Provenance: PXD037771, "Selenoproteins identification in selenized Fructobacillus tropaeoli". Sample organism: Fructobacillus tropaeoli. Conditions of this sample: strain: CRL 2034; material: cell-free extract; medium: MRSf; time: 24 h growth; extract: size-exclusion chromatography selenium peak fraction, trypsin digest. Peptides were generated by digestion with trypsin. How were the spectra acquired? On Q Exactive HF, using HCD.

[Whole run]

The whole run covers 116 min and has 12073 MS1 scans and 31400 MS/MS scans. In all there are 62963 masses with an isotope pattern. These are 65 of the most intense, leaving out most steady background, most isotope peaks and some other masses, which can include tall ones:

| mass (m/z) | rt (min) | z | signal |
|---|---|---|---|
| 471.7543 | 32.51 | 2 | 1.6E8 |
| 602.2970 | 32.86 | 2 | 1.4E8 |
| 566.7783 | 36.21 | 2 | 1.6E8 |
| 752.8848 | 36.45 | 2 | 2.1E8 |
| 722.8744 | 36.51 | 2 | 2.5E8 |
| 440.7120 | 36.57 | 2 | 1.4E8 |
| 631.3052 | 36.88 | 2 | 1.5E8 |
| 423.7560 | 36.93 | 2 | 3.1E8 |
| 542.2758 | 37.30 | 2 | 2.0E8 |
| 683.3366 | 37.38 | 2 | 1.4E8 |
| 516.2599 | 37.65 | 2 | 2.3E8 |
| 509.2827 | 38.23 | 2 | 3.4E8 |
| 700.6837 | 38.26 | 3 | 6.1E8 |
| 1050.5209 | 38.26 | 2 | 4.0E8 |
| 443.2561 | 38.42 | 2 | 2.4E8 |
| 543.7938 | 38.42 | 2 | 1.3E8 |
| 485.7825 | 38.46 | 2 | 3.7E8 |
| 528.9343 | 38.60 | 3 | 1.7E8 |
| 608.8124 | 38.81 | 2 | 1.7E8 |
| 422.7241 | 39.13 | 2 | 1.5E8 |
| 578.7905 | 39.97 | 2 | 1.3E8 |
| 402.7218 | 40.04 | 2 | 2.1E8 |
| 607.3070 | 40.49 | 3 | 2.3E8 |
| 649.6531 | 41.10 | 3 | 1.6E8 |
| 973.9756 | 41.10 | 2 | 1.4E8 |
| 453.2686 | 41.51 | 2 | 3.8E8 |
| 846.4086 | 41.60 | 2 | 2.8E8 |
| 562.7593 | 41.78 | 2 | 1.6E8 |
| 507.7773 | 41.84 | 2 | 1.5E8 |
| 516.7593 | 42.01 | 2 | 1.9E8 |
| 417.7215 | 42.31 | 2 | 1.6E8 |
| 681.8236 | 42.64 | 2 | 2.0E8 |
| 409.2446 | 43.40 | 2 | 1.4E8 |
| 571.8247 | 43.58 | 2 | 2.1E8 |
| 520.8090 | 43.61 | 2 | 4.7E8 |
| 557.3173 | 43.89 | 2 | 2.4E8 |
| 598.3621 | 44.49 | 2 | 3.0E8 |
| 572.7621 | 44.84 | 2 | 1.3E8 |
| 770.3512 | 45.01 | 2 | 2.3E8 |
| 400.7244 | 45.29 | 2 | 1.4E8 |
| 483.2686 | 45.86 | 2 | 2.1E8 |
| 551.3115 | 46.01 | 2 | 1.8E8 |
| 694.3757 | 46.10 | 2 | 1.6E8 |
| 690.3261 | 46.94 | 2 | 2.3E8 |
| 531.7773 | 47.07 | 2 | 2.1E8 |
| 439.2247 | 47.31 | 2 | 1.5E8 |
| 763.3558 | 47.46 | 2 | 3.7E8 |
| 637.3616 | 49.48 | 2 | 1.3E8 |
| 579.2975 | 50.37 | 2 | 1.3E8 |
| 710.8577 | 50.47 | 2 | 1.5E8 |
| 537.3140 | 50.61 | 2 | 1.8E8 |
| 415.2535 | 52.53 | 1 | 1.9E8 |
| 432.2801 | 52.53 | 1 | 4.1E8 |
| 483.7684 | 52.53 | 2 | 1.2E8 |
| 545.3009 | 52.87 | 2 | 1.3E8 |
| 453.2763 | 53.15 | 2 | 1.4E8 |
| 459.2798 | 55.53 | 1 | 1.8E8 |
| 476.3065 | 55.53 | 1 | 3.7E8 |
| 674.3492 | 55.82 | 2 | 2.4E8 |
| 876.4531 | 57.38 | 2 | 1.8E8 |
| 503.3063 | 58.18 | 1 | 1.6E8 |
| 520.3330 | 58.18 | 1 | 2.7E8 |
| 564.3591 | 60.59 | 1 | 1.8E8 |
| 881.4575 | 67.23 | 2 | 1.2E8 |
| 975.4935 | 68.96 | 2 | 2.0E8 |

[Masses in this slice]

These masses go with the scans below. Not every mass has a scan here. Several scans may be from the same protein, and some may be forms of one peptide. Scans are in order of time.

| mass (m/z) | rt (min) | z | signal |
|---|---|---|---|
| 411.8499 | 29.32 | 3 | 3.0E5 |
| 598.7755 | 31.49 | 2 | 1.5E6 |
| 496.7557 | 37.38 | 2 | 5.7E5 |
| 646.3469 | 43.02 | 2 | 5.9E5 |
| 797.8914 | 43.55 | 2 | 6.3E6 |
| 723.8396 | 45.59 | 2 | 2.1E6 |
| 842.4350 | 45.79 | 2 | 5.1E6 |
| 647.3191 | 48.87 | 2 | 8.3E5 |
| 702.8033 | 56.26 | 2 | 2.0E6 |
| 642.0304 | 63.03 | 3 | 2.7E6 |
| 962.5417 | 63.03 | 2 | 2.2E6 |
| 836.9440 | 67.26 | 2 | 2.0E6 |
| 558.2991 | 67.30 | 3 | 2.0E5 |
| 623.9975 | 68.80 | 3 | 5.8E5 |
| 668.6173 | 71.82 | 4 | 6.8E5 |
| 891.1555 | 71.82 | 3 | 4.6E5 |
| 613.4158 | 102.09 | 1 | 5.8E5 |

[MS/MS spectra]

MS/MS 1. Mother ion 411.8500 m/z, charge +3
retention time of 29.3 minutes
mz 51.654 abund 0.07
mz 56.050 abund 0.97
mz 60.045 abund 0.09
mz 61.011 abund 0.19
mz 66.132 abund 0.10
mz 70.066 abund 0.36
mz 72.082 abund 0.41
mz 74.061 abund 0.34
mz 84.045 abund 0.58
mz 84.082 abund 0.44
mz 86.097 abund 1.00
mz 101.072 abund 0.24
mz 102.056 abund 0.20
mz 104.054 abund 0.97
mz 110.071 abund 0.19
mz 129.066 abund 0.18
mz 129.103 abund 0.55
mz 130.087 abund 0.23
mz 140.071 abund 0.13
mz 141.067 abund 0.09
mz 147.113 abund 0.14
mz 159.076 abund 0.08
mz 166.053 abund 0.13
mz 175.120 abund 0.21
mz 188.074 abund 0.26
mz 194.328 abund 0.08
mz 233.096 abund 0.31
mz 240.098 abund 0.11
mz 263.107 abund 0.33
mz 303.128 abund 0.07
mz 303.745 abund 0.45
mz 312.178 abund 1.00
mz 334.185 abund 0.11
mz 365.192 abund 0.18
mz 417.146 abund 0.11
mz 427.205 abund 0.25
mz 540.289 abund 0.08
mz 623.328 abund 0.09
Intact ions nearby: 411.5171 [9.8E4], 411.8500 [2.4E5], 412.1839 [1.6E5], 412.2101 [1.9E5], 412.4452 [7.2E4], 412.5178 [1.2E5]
Fragment ions: 175.120: y1+, 312.178: y2+, 427.205: y3+, 540.289: y4+, 623.328: y5-CH4SO+, 233.096: a2+, 74.061: T immonium, 84.045: E-H2O immonium, 86.097: L/I immonium, 101.072: Q immonium, 102.056: E immonium, 104.054: M immonium, 110.071: H immonium
ID: MEQGTM(+15.99)IDHR
Confidence in the match: low, 50%
Competing matches: M(+15.99)EQGTMIDHR (very low, 15%); other (very low, 35%)

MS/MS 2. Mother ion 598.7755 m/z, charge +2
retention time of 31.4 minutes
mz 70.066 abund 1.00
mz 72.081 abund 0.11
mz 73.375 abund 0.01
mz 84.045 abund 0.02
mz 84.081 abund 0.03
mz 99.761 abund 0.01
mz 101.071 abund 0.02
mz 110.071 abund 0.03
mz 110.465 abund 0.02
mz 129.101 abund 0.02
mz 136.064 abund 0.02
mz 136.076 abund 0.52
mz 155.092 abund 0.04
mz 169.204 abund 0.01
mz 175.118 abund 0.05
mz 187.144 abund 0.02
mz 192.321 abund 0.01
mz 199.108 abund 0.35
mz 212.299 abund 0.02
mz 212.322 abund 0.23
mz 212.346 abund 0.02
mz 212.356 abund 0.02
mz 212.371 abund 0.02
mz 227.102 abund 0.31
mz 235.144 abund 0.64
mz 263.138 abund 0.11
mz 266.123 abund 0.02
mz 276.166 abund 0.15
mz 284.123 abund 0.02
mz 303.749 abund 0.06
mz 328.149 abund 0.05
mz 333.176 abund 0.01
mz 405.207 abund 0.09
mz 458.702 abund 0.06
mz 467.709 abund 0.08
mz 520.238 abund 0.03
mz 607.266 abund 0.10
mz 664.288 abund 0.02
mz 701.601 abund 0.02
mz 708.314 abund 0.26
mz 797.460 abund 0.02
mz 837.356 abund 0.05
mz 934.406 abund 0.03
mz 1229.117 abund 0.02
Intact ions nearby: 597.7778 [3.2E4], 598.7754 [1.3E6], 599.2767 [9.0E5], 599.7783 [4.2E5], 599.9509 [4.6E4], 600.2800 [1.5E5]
Fragment ions: 175.118: y1+, 276.166: y2+, 405.207: y3+, 520.238: y4+, 607.266: y5+, 708.314: y6+, 837.356: y7+, 934.406: y8+, 467.709: y8++, 263.138: b2+, 458.702: y8-H2O++, 235.144: a2+, 199.108: int(PE-CO), 227.102: int(PE), 328.149: int(PET), 70.066: P immonium, 72.081: V immonium, 84.045: E-H2O immonium, 136.076: Y immonium
ID: YVPETSDETR
Confidence in the match: very high, 99%

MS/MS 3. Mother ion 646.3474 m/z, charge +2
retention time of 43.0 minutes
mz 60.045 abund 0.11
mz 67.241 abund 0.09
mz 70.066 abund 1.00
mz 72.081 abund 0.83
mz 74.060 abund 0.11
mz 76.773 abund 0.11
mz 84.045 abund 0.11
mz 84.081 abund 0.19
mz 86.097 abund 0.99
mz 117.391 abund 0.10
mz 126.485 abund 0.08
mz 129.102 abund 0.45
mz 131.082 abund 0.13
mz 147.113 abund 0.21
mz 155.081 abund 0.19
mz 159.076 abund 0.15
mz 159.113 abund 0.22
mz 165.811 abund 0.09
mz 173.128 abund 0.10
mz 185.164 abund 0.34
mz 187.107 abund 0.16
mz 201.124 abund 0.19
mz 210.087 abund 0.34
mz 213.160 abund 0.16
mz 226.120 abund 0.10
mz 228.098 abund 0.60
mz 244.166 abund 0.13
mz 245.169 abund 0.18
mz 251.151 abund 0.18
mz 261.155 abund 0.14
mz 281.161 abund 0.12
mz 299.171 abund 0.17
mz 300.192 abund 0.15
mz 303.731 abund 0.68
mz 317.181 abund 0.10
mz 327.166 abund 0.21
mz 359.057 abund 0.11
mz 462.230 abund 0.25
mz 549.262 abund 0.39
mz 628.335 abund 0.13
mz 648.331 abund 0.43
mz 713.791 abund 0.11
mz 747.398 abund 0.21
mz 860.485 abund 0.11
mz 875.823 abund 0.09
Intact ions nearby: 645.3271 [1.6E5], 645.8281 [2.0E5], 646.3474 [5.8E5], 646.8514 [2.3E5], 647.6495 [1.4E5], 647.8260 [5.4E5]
Fragment ions: 147.113: y1+, 261.155: y2+, 462.230: y5+, 549.262: y6+, 648.331: y7+, 747.398: y8+, 860.485: y9+, 159.076: b2+, 129.102: y1-H2O+, 228.098: b3-H2O+, 327.166: b4-H2O+, 131.082: a2+, 159.113: int(SV-CO), 173.128: int(SL-CO), 185.164: int(LV-CO), 187.107: int(SV), 201.124: int(SL), 213.160: int(LV), 300.192: int(VSL), 60.045: S immonium, 72.081: V immonium, 74.060: T immonium, 84.081: K-NH3 immonium, 86.097: L/I immonium
ID: GTSVSLVVSSGGNK
Confidence in the match: very high, 99%

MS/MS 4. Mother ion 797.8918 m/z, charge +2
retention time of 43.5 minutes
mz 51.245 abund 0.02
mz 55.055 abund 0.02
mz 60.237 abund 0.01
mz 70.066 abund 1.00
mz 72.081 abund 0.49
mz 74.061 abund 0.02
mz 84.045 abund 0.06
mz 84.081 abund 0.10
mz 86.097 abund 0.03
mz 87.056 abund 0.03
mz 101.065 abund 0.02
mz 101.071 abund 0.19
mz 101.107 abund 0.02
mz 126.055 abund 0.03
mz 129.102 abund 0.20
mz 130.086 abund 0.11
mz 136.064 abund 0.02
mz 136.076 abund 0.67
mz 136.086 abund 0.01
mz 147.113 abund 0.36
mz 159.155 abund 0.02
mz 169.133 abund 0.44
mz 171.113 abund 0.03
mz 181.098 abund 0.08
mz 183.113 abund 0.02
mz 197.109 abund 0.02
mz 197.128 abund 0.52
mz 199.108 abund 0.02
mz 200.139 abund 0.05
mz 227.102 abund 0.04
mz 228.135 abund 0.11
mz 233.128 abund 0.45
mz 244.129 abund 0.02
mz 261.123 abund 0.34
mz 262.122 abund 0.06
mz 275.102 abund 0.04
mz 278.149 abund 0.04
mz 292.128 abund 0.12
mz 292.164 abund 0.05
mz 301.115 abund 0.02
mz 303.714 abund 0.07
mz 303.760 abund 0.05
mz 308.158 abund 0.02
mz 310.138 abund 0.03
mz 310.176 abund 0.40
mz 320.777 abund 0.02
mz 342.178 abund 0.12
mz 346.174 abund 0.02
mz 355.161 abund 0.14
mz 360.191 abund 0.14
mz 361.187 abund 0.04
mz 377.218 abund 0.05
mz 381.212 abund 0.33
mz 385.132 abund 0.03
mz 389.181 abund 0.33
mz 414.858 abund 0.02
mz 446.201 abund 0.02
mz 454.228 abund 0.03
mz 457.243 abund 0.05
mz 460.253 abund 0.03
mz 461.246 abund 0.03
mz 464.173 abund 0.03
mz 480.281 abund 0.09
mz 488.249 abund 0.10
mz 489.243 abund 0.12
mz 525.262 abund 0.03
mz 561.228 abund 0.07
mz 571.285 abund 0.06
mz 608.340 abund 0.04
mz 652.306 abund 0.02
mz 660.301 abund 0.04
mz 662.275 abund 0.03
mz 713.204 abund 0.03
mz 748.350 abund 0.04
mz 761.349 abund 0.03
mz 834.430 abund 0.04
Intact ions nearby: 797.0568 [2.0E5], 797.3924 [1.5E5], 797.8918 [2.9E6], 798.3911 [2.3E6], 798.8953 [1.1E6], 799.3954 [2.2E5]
Fragment ions: 147.113: y1+, 310.176: y2+, 381.212: y3+, 480.281: y4+, 608.340: y5+, 834.430: y7+, 748.350: y13++, 197.128: b2+, 360.191: b3+, 488.249: b4+, 660.301: b6+, 761.349: b7+, 129.102: y1-H2O+, 130.086: y1-NH3+, 292.164: y2-H2O+, 342.178: b3-H2O+, 169.133: a2+, 460.253: a4+, 171.113: int(VA), 181.098: int(TP-H2O), 199.108: int(TP), 200.139: int(QV-CO), 227.102: int(PE), 228.135: int(QV), 233.128: int(PY-CO), 261.123: int(PY), 292.128: int(YQ), 301.115: int(QGD), 355.161: int(PEQ), 389.181: int(PYQ), 446.201: int(PYQG), 454.228: int(PEQV), 525.262: int(PEQVA), 561.228: int(PYQGD), 662.275: int(PYQGDT), 70.066: P immonium, 72.081: V immonium, 74.061: T immonium, 84.045: E-H2O immonium, 84.081: K-NH3 immonium, 101.071: Q immonium, 101.107: K immonium, 136.076: Y immonium
ID: VPYQGDTPEQVAYK
Confidence in the match: very high, 99%

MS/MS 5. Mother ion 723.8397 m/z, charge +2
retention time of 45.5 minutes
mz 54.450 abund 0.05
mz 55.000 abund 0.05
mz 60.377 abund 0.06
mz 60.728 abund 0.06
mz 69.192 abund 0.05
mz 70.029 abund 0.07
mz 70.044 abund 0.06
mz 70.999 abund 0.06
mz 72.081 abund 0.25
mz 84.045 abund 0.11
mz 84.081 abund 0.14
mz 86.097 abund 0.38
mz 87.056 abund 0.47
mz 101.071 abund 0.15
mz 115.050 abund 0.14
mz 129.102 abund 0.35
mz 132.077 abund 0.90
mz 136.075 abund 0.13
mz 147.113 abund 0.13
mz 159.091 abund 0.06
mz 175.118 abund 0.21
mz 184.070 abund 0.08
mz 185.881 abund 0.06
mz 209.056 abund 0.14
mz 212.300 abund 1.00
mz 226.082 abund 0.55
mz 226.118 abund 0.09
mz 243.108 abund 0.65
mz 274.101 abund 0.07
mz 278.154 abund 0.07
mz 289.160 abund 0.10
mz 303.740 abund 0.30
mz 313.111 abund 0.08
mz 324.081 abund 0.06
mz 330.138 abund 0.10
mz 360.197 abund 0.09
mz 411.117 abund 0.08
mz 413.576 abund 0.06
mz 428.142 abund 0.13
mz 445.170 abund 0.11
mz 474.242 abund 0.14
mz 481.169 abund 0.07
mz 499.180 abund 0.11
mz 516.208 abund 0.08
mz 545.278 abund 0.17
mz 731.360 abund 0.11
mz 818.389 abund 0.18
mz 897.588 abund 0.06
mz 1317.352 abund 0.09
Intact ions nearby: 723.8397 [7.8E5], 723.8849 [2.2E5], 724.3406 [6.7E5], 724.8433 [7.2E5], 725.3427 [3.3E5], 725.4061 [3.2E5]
Fragment ions: 175.118: y1+, 289.160: y2+, 360.197: y3+, 474.242: y4+, 545.278: y5+, 731.360: y6+, 818.389: y7+, 243.108: b2+, 330.138: b3+, 445.170: b4+, 516.208: b5+, 226.082: b2-NH3+, 313.111: b3-NH3+, 428.142: b4-NH3+, 499.180: b5-NH3+, 87.056: a1+, 274.101: int(SDA), 84.045: Q-NH3 immonium, 86.097: L/I immonium, 101.071: Q immonium, 159.091: W immonium
ID: NQSDAISWANANR
Confidence in the match: very high, 99%

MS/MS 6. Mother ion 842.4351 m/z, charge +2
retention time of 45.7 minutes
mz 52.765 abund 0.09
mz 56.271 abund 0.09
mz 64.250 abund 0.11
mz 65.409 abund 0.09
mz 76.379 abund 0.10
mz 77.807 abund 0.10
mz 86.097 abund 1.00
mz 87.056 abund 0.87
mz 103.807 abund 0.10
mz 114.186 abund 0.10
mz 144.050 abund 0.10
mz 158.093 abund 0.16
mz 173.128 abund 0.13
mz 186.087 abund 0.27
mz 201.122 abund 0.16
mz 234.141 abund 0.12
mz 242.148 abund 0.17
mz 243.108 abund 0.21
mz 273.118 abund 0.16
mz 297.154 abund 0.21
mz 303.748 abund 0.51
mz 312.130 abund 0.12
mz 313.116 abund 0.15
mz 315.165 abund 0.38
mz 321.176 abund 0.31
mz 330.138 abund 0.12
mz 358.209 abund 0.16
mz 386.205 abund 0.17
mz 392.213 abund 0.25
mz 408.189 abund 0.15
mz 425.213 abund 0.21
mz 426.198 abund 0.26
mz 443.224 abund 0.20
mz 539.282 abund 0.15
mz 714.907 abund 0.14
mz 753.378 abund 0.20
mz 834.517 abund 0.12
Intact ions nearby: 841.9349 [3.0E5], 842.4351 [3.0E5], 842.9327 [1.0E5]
Fragment ions: 234.141: y2+, 321.176: y3+, 392.213: y4+, 753.378: y7+, 201.122: b2+, 315.165: b3+, 386.205: b4+, 443.224: b5+, 297.154: b3-H2O+, 425.213: b5-H2O+, 426.198: b5-NH3+, 539.282: b6-NH3+, 173.128: a2+, 358.209: a4+, 158.093: int(NA-CO), 186.087: int(NA), 242.148: int(AGL), 243.108: int(NAG), 273.118: int(SNA), 330.138: int(SNAG), 86.097: L/I immonium, 87.056: N immonium
ID: LSNAGLTVSSPTYASSK as its M+1 isotope
Confidence in the match: very high, 99%

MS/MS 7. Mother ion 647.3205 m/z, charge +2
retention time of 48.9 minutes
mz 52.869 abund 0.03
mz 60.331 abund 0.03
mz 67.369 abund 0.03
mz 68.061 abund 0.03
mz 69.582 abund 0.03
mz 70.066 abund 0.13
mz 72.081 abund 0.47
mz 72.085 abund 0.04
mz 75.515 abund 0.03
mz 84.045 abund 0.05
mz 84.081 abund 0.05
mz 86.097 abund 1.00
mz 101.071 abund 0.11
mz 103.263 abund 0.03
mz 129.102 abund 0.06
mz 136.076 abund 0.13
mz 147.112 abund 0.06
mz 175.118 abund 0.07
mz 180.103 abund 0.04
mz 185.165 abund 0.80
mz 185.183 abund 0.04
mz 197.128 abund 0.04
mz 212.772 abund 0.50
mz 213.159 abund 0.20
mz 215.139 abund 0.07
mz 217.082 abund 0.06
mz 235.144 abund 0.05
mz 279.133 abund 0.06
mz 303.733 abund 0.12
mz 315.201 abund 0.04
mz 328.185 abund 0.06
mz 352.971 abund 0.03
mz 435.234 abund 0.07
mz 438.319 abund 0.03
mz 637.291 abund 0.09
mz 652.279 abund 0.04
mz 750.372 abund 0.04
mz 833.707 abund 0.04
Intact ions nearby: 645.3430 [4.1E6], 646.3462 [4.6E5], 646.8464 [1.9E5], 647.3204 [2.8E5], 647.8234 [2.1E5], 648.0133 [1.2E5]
Fragment ions: 279.133: y2+, 435.234: y3+, 637.291: y5+, 750.372: y6+, 213.159: b2+, 328.185: b3+, 185.165: a2+, 217.082: int(DT), 70.066: P immonium, 72.081: V immonium, 86.097: L/I immonium, 136.076: Y immonium
ID: LVDTDLSDRPY
Confidence in the match: moderate, 65%
Competing matches: other (very low, 35%)

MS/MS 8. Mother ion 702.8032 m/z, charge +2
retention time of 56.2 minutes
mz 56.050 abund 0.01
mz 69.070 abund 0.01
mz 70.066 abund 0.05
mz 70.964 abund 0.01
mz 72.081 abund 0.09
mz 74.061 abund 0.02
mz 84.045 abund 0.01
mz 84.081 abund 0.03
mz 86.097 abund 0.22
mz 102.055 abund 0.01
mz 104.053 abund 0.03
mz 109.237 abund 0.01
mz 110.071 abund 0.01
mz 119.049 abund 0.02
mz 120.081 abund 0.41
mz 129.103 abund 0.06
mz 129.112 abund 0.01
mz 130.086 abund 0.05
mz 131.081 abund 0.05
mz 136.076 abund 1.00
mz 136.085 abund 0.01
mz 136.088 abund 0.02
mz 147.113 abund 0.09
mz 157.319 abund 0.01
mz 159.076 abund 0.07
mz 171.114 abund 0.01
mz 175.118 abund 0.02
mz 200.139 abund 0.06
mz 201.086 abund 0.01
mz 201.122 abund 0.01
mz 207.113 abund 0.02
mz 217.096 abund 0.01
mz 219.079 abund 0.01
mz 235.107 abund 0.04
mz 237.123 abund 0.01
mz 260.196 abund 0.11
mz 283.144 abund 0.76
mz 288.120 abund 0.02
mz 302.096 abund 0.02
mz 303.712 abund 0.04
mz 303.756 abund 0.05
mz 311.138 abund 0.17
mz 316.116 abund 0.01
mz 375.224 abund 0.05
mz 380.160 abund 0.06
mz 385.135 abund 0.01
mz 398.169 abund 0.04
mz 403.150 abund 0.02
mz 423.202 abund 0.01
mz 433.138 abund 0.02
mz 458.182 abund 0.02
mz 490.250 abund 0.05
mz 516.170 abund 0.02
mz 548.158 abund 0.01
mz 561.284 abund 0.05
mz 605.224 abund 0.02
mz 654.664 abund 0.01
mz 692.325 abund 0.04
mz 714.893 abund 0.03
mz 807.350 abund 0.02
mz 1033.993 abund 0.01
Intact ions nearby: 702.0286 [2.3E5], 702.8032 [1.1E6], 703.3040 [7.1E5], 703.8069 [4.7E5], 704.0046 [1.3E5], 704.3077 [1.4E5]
Fragment ions: 147.113: y1+, 260.196: y2+, 375.224: y3+, 490.250: y4+, 561.284: y5+, 692.325: y6+, 807.350: y7+, 311.138: b2+, 398.169: b3+, 129.103: y1-H2O+, 130.086: y1-NH3+, 380.160: b3-H2O+, 283.144: a2+, 131.081: int(SA-CO), 159.076: int(SA), 201.086: int(AE), 207.113: int(FS-CO), 217.096: int(FS-H2O), 235.107: int(FS), 288.120: int(SAE), 302.096: int(ADD), 433.138: int(DMAD), 84.045: E-H2O immonium, 84.081: K-NH3 immonium, 86.097: L/I immonium, 102.055: E immonium, 104.053: M immonium, 120.081: F immonium, 136.076: Y immonium
ID: YFSAEDMADDLK
Confidence in the match: very high, 99%

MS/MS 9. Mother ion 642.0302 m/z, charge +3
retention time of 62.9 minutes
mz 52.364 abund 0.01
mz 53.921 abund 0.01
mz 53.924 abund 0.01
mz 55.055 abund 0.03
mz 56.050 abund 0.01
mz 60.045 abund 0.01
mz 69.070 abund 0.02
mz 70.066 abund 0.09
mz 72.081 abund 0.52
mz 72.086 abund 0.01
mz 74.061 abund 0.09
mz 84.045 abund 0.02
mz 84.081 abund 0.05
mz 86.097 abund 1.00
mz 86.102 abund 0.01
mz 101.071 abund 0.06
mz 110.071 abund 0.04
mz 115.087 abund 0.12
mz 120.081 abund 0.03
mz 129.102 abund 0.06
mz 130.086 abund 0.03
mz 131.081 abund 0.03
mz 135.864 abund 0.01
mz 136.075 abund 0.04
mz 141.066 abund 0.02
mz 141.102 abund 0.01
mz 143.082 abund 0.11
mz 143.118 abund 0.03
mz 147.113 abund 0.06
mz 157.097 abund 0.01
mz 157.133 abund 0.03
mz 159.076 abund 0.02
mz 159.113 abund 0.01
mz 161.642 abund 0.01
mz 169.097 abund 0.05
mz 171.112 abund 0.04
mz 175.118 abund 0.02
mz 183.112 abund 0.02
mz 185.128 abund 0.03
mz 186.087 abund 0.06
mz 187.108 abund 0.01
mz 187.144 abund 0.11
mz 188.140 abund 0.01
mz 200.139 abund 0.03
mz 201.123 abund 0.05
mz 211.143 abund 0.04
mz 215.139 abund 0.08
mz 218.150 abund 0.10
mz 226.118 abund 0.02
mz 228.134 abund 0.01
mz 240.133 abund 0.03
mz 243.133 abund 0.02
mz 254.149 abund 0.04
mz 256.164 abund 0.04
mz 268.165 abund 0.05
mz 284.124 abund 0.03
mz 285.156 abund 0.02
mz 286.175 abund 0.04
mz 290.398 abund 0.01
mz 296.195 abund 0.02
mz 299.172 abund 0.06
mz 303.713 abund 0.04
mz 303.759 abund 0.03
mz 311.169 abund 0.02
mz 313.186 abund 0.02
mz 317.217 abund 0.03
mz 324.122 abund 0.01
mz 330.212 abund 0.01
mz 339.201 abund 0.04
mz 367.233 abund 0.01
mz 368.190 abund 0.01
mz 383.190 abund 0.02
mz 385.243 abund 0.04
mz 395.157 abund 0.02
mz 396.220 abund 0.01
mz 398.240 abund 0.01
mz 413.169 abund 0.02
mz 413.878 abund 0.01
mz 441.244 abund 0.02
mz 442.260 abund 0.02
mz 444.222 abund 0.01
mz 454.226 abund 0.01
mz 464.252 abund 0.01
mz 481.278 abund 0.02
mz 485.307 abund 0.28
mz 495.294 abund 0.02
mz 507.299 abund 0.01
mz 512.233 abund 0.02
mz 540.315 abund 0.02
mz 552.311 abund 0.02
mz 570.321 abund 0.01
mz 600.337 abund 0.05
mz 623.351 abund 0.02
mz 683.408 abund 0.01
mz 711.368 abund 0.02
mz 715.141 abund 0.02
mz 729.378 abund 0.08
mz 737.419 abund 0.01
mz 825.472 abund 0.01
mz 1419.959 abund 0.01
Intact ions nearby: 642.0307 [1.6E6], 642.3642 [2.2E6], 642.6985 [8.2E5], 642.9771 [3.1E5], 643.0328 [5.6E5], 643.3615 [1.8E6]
Fragment ions: 147.113: y1+, 74.061: y1++, 218.150: y2+, 317.217: y3+, 159.113: y3++, 485.307: y5+, 600.337: y6+, 729.378: y7+, 143.082: b2+, 256.164: b3+, 313.186: b4+, 441.244: b5+, 540.315: b6+, 825.472: b9+, 129.102: y1-H2O+, 130.086: y1-NH3+, 200.139: y2-H2O+, 201.123: y2-NH3+, 711.368: y7-H2O+, 623.351: b7-H2O+, 737.419: b8-NH3+, 115.087: a2+, 131.081: int(GT-CO), 141.066: int(GT-H2O), 141.102: int(PA-CO), 143.118: int(LG-CO), 157.097: int(VG), 157.133: int(AL-CO), 159.076: int(GT), 169.097: int(PA), 171.112: int(LG), 185.128: int(AL), 186.087: int(GQ), 187.144: int(TL-CO), 215.139: int(TL), 228.134: int(QV), 243.133: int(IE), 268.165: int(PAV), 284.124: int(DPA), 285.156: int(GQV), 286.175: int(TLA), 299.172: int(LGQ), 339.201: int(PAVA), 383.190: int(DPAV), 385.243: int(VTLA), 398.240: int(LGQV), 413.169: int(EDPA), 70.066: P immonium, 72.081: V immonium, 84.045: E-H2O immonium, 84.081: K-NH3 immonium, 86.097: L/I immonium, 101.071: Q immonium
ID: AALGQVTLAVGTIEDPAVAK
Confidence in the match: very high, 99%

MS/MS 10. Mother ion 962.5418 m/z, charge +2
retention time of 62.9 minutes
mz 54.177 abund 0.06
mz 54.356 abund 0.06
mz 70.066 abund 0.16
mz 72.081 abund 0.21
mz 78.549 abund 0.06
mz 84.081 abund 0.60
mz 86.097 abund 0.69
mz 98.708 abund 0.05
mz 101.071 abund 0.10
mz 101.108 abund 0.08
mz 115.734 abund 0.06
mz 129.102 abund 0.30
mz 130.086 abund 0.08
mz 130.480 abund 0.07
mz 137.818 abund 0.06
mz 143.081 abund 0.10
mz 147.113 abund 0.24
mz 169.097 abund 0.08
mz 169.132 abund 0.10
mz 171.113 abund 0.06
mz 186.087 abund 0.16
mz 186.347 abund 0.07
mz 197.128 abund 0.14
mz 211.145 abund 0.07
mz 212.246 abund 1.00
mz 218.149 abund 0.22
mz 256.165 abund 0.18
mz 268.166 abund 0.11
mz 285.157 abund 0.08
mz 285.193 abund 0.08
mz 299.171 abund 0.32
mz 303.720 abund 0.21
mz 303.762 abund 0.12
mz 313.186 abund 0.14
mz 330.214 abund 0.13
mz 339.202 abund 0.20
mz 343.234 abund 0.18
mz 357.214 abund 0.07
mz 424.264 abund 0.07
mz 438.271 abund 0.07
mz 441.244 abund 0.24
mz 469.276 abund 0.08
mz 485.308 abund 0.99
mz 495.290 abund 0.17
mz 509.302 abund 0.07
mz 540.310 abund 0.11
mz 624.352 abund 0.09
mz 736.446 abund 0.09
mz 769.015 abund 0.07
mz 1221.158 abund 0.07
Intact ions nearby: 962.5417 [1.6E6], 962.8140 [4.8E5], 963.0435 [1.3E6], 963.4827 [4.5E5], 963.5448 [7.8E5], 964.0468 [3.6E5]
Same neutral mass as scan 9, at another charge and at about the same time. Recurring here: scan 9's b2+, b3+, b4+, b5+, b6+, y1+, y2+ and y5+.
Fragment ions: 147.113: y1+, 218.149: y2+, 485.308: y5+, 143.081: b2+, 256.165: b3+, 313.186: b4+, 441.244: b5+, 540.310: b6+, 129.102: y1-H2O+, 130.086: y1-NH3+, 285.193: a4+, 268.166: int(PAV), 285.157: int(GQV), 299.171: int(LGQ), 339.202: int(PAVA), 70.066: P immonium, 72.081: V immonium, 84.081: K-NH3 immonium, 86.097: L/I immonium, 101.071: Q immonium, 101.108: K immonium
ID: AALGQVTLAVGTIEDPAVAK
Confidence in the match: high, 90%

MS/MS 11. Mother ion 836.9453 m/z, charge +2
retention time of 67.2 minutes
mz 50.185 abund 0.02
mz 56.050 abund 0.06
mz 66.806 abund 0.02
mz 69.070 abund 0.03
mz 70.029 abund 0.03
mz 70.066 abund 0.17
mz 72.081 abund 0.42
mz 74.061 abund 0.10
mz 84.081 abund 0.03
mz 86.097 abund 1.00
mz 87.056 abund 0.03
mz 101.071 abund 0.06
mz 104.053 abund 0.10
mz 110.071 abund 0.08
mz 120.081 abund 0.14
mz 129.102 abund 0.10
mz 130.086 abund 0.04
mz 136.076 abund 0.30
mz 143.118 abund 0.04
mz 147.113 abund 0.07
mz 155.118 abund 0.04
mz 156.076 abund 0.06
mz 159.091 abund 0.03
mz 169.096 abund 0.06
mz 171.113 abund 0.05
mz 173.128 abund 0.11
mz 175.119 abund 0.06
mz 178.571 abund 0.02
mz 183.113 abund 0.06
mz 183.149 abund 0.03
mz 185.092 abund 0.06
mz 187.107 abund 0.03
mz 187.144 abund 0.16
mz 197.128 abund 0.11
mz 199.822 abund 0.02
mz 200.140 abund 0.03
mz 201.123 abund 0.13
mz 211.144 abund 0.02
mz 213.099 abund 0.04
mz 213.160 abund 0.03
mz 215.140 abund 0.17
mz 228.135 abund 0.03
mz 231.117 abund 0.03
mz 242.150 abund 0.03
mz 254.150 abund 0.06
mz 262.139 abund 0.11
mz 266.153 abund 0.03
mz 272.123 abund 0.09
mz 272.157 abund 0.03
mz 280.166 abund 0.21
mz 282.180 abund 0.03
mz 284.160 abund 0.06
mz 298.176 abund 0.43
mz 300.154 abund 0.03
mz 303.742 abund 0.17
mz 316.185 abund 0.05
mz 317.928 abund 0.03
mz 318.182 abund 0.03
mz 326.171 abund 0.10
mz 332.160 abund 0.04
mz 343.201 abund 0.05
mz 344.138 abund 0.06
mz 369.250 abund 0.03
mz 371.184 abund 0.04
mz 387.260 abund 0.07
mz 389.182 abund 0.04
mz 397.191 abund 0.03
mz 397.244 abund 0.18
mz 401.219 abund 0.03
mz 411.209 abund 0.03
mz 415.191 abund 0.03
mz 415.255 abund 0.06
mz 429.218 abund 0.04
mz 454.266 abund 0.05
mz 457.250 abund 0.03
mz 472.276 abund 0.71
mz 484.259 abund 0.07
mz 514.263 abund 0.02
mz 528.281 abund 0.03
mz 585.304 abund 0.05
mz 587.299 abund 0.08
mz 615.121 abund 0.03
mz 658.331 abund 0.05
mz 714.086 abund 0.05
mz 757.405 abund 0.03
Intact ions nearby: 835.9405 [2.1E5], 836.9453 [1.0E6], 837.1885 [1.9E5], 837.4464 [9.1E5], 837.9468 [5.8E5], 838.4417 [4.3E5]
Fragment ions: 147.113: y1+, 262.139: y2+, 472.276: y4+, 587.299: y5+, 658.331: y6+, 757.405: y7+, 215.140: b2+, 316.185: b3+, 415.255: b4+, 129.102: y1-H2O+, 130.086: y1-NH3+, 454.266: y4-H2O+, 197.128: b2-H2O+, 298.176: b3-H2O+, 397.244: b4-H2O+, 528.281: b5-H2O+, 585.304: b6-H2O+, 187.144: a2+, 387.260: a4+, 143.118: int(GI-CO), 171.113: int(GI), 173.128: int(TV-CO), 183.113: int(TV-H2O), 183.149: int(PL-CO), 201.123: int(TV), 211.144: int(PL), 231.117: int(VM), 242.150: int(GIA), 300.154: int(AEV), 326.171: int(DPL), 332.160: int(TVM), 389.182: int(TVMG), 401.219: int(VMGI), 70.066: P immonium, 72.081: V immonium, 74.061: T immonium, 84.081: K-NH3 immonium, 86.097: L/I immonium, 104.053: M immonium
ID: LTTVMGIAEVADPLDK
Confidence in the match: very high, 99%

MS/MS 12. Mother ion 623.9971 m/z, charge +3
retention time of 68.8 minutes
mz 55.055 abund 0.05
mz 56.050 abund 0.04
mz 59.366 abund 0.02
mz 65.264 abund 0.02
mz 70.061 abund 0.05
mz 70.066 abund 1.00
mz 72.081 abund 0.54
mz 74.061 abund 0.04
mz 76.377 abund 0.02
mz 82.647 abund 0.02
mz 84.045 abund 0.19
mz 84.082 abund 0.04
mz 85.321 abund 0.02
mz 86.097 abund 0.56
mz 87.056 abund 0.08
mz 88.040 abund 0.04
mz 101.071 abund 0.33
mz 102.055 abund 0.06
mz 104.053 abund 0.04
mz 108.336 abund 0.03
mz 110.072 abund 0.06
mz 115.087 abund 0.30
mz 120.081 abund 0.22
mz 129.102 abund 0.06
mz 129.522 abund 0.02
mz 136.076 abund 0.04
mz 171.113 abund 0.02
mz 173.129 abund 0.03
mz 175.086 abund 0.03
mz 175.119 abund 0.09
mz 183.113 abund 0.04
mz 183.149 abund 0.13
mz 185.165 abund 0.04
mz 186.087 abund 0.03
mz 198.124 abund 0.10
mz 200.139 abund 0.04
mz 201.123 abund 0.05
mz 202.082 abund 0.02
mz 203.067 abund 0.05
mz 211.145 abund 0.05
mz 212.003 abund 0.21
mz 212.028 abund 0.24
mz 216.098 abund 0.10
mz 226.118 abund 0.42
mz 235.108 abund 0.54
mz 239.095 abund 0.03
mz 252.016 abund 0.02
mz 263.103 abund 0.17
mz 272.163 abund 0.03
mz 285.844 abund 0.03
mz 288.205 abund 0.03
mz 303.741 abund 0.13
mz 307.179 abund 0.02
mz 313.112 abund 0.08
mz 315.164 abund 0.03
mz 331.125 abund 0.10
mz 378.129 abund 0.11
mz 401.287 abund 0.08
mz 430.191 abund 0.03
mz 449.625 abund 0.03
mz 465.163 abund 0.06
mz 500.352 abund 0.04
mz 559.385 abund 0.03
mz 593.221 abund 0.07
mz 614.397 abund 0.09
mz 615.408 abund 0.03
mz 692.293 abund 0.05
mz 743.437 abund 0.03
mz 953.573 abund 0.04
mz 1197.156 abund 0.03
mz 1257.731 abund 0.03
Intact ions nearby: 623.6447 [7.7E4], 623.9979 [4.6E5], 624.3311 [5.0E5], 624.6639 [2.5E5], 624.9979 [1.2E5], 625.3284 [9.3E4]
Fragment ions: 175.119: y1+, 288.205: y2+, 401.287: y3+, 500.352: y4+, 614.397: y5+, 743.437: y6+, 953.573: y8+, 263.103: b2+, 378.129: b3+, 465.163: b4+, 593.221: b5+, 692.293: b6+, 88.040: a1+, 235.108: a2+, 183.149: int(PL-CO), 198.124: int(PQ-CO), 203.067: int(DS), 211.145: int(PL), 216.098: int(SQ), 226.118: int(PQ), 313.112: int(DSQ-H2O), 315.164: int(SQV), 331.125: int(DSQ), 430.191: int(DSQV), 70.066: P immonium, 72.081: V immonium, 84.045: E-H2O immonium, 86.097: L/I immonium, 87.056: N immonium, 101.071: Q immonium, 102.055: E immonium, 120.081: F immonium
ID: DFDSQVPQPLENVILR
Confidence in the match: very high, 99%

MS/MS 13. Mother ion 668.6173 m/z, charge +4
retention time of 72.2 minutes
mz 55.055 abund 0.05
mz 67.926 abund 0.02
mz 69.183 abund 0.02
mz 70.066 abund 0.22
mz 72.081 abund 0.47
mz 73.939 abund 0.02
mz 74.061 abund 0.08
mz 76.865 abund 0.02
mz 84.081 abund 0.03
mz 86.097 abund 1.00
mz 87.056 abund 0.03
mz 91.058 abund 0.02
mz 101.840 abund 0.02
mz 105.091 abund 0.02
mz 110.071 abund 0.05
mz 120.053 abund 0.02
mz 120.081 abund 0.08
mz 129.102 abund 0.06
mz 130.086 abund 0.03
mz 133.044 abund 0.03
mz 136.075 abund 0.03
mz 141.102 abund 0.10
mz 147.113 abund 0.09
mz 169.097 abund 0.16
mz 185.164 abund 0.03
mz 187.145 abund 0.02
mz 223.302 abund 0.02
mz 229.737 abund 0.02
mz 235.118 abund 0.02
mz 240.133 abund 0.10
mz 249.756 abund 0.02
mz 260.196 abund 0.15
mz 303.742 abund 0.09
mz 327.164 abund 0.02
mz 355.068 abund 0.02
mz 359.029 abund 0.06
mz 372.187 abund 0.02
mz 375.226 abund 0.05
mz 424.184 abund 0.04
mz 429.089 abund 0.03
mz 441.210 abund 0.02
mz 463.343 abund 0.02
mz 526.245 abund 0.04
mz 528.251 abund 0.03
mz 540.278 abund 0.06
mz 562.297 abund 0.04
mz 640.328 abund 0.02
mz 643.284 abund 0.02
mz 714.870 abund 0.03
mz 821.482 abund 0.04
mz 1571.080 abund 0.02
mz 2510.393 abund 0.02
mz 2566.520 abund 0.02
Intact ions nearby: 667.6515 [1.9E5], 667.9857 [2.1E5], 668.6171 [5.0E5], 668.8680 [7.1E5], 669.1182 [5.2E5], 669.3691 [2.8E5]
Fragment ions: 147.113: y1+, 74.061: y1++, 260.196: y2+, 375.226: y3+, 821.482: y7+, 528.251: b5+, 643.284: b6+, 129.102: y1-H2O+, 130.086: y1-NH3+, 141.102: int(PA-CO), 169.097: int(PA), 235.118: int(PH), 240.133: int(PAA), 327.164: int(PAAS), 372.187: int(ASNV), 441.210: int(PAASN), 540.278: int(PAASNV), 562.297: int(PHLVD), 70.066: P immonium, 72.081: V immonium, 84.081: K-NH3 immonium, 86.097: L/I immonium, 87.056: N immonium, 110.071: H immonium, 136.075: Y immonium
ID: HGLGYDETLLVPAASNVLPHLVDLK
Confidence in the match: high, 90%

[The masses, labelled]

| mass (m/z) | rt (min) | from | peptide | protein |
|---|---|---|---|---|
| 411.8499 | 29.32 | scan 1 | MEQGTM(+15.99)IDHR (uncertain) | non-specific serine/threonine protein kinase (A0ABN9YL50), if the peptide is right |
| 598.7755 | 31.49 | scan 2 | YVPETSDETR | non-specific serine/threonine protein kinase (A0ABN9YL50) |
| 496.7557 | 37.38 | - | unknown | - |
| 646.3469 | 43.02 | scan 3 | GTSVSLVVSSGGNK | non-specific serine/threonine protein kinase (A0ABN9YL50) |
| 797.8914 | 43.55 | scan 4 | VPYQGDTPEQVAYK | non-specific serine/threonine protein kinase (A0ABN9YL50) |
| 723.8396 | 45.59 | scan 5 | NQSDAISWANANR | non-specific serine/threonine protein kinase (A0ABN9YL50) |
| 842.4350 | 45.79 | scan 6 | LSNAGLTVSSPTYASSK as its M+1 isotope | non-specific serine/threonine protein kinase (A0ABN9YL50) |
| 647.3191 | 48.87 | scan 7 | LVDTDLSDRPY (uncertain) | non-specific serine/threonine protein kinase (A0ABN9YL50), if the peptide is right |
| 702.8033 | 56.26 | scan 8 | YFSAEDMADDLK | non-specific serine/threonine protein kinase (A0ABN9YL50) |
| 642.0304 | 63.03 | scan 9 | AALGQVTLAVGTIEDPAVAK | IMP dehydrogenase/GMP reductase (GuaB) (A0ABM9MRT8) |
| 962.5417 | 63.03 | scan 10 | AALGQVTLAVGTIEDPAVAK | IMP dehydrogenase/GMP reductase (GuaB) (A0ABM9MRT8) |
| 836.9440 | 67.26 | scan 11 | LTTVMGIAEVADPLDK | IMP dehydrogenase/GMP reductase (GuaB) (A0ABM9MRT8) |
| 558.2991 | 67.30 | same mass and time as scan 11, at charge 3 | LTTVMGIAEVADPLDK | IMP dehydrogenase/GMP reductase (GuaB) (A0ABM9MRT8) |
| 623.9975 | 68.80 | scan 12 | DFDSQVPQPLENVILR | non-specific serine/threonine protein kinase (A0ABN9YL50) |
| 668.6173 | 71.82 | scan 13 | HGLGYDETLLVPAASNVLPHLVDLK | IMP dehydrogenase/GMP reductase (GuaB) (A0ABM9MRT8) |
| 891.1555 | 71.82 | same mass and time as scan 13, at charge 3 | HGLGYDETLLVPAASNVLPHLVDLK | IMP dehydrogenase/GMP reductase (GuaB) (A0ABM9MRT8) |
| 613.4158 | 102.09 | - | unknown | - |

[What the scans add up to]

- Scans 2, 3, 4, 5, 6, 8 and 12: 7 peptides of non-specific serine/threonine protein kinase (R53137_KAKDMLNK_00324, A0ABN9YL50). These scans cover residues 208-221, 232-247, 257-268, 281-290, 404-420, 441-454 and 532-544 of its 622 residues. Scans 1 and 7 may belong here too.
- Scans 9, 10, 11 and 13: 3 peptides of IMP dehydrogenase/GMP reductase (GuaB) (R53137_KAKDMLNK_00532, A0ABM9MRT8). These scans cover residues 8-32, 156-175 and 204-219 of its 319 residues.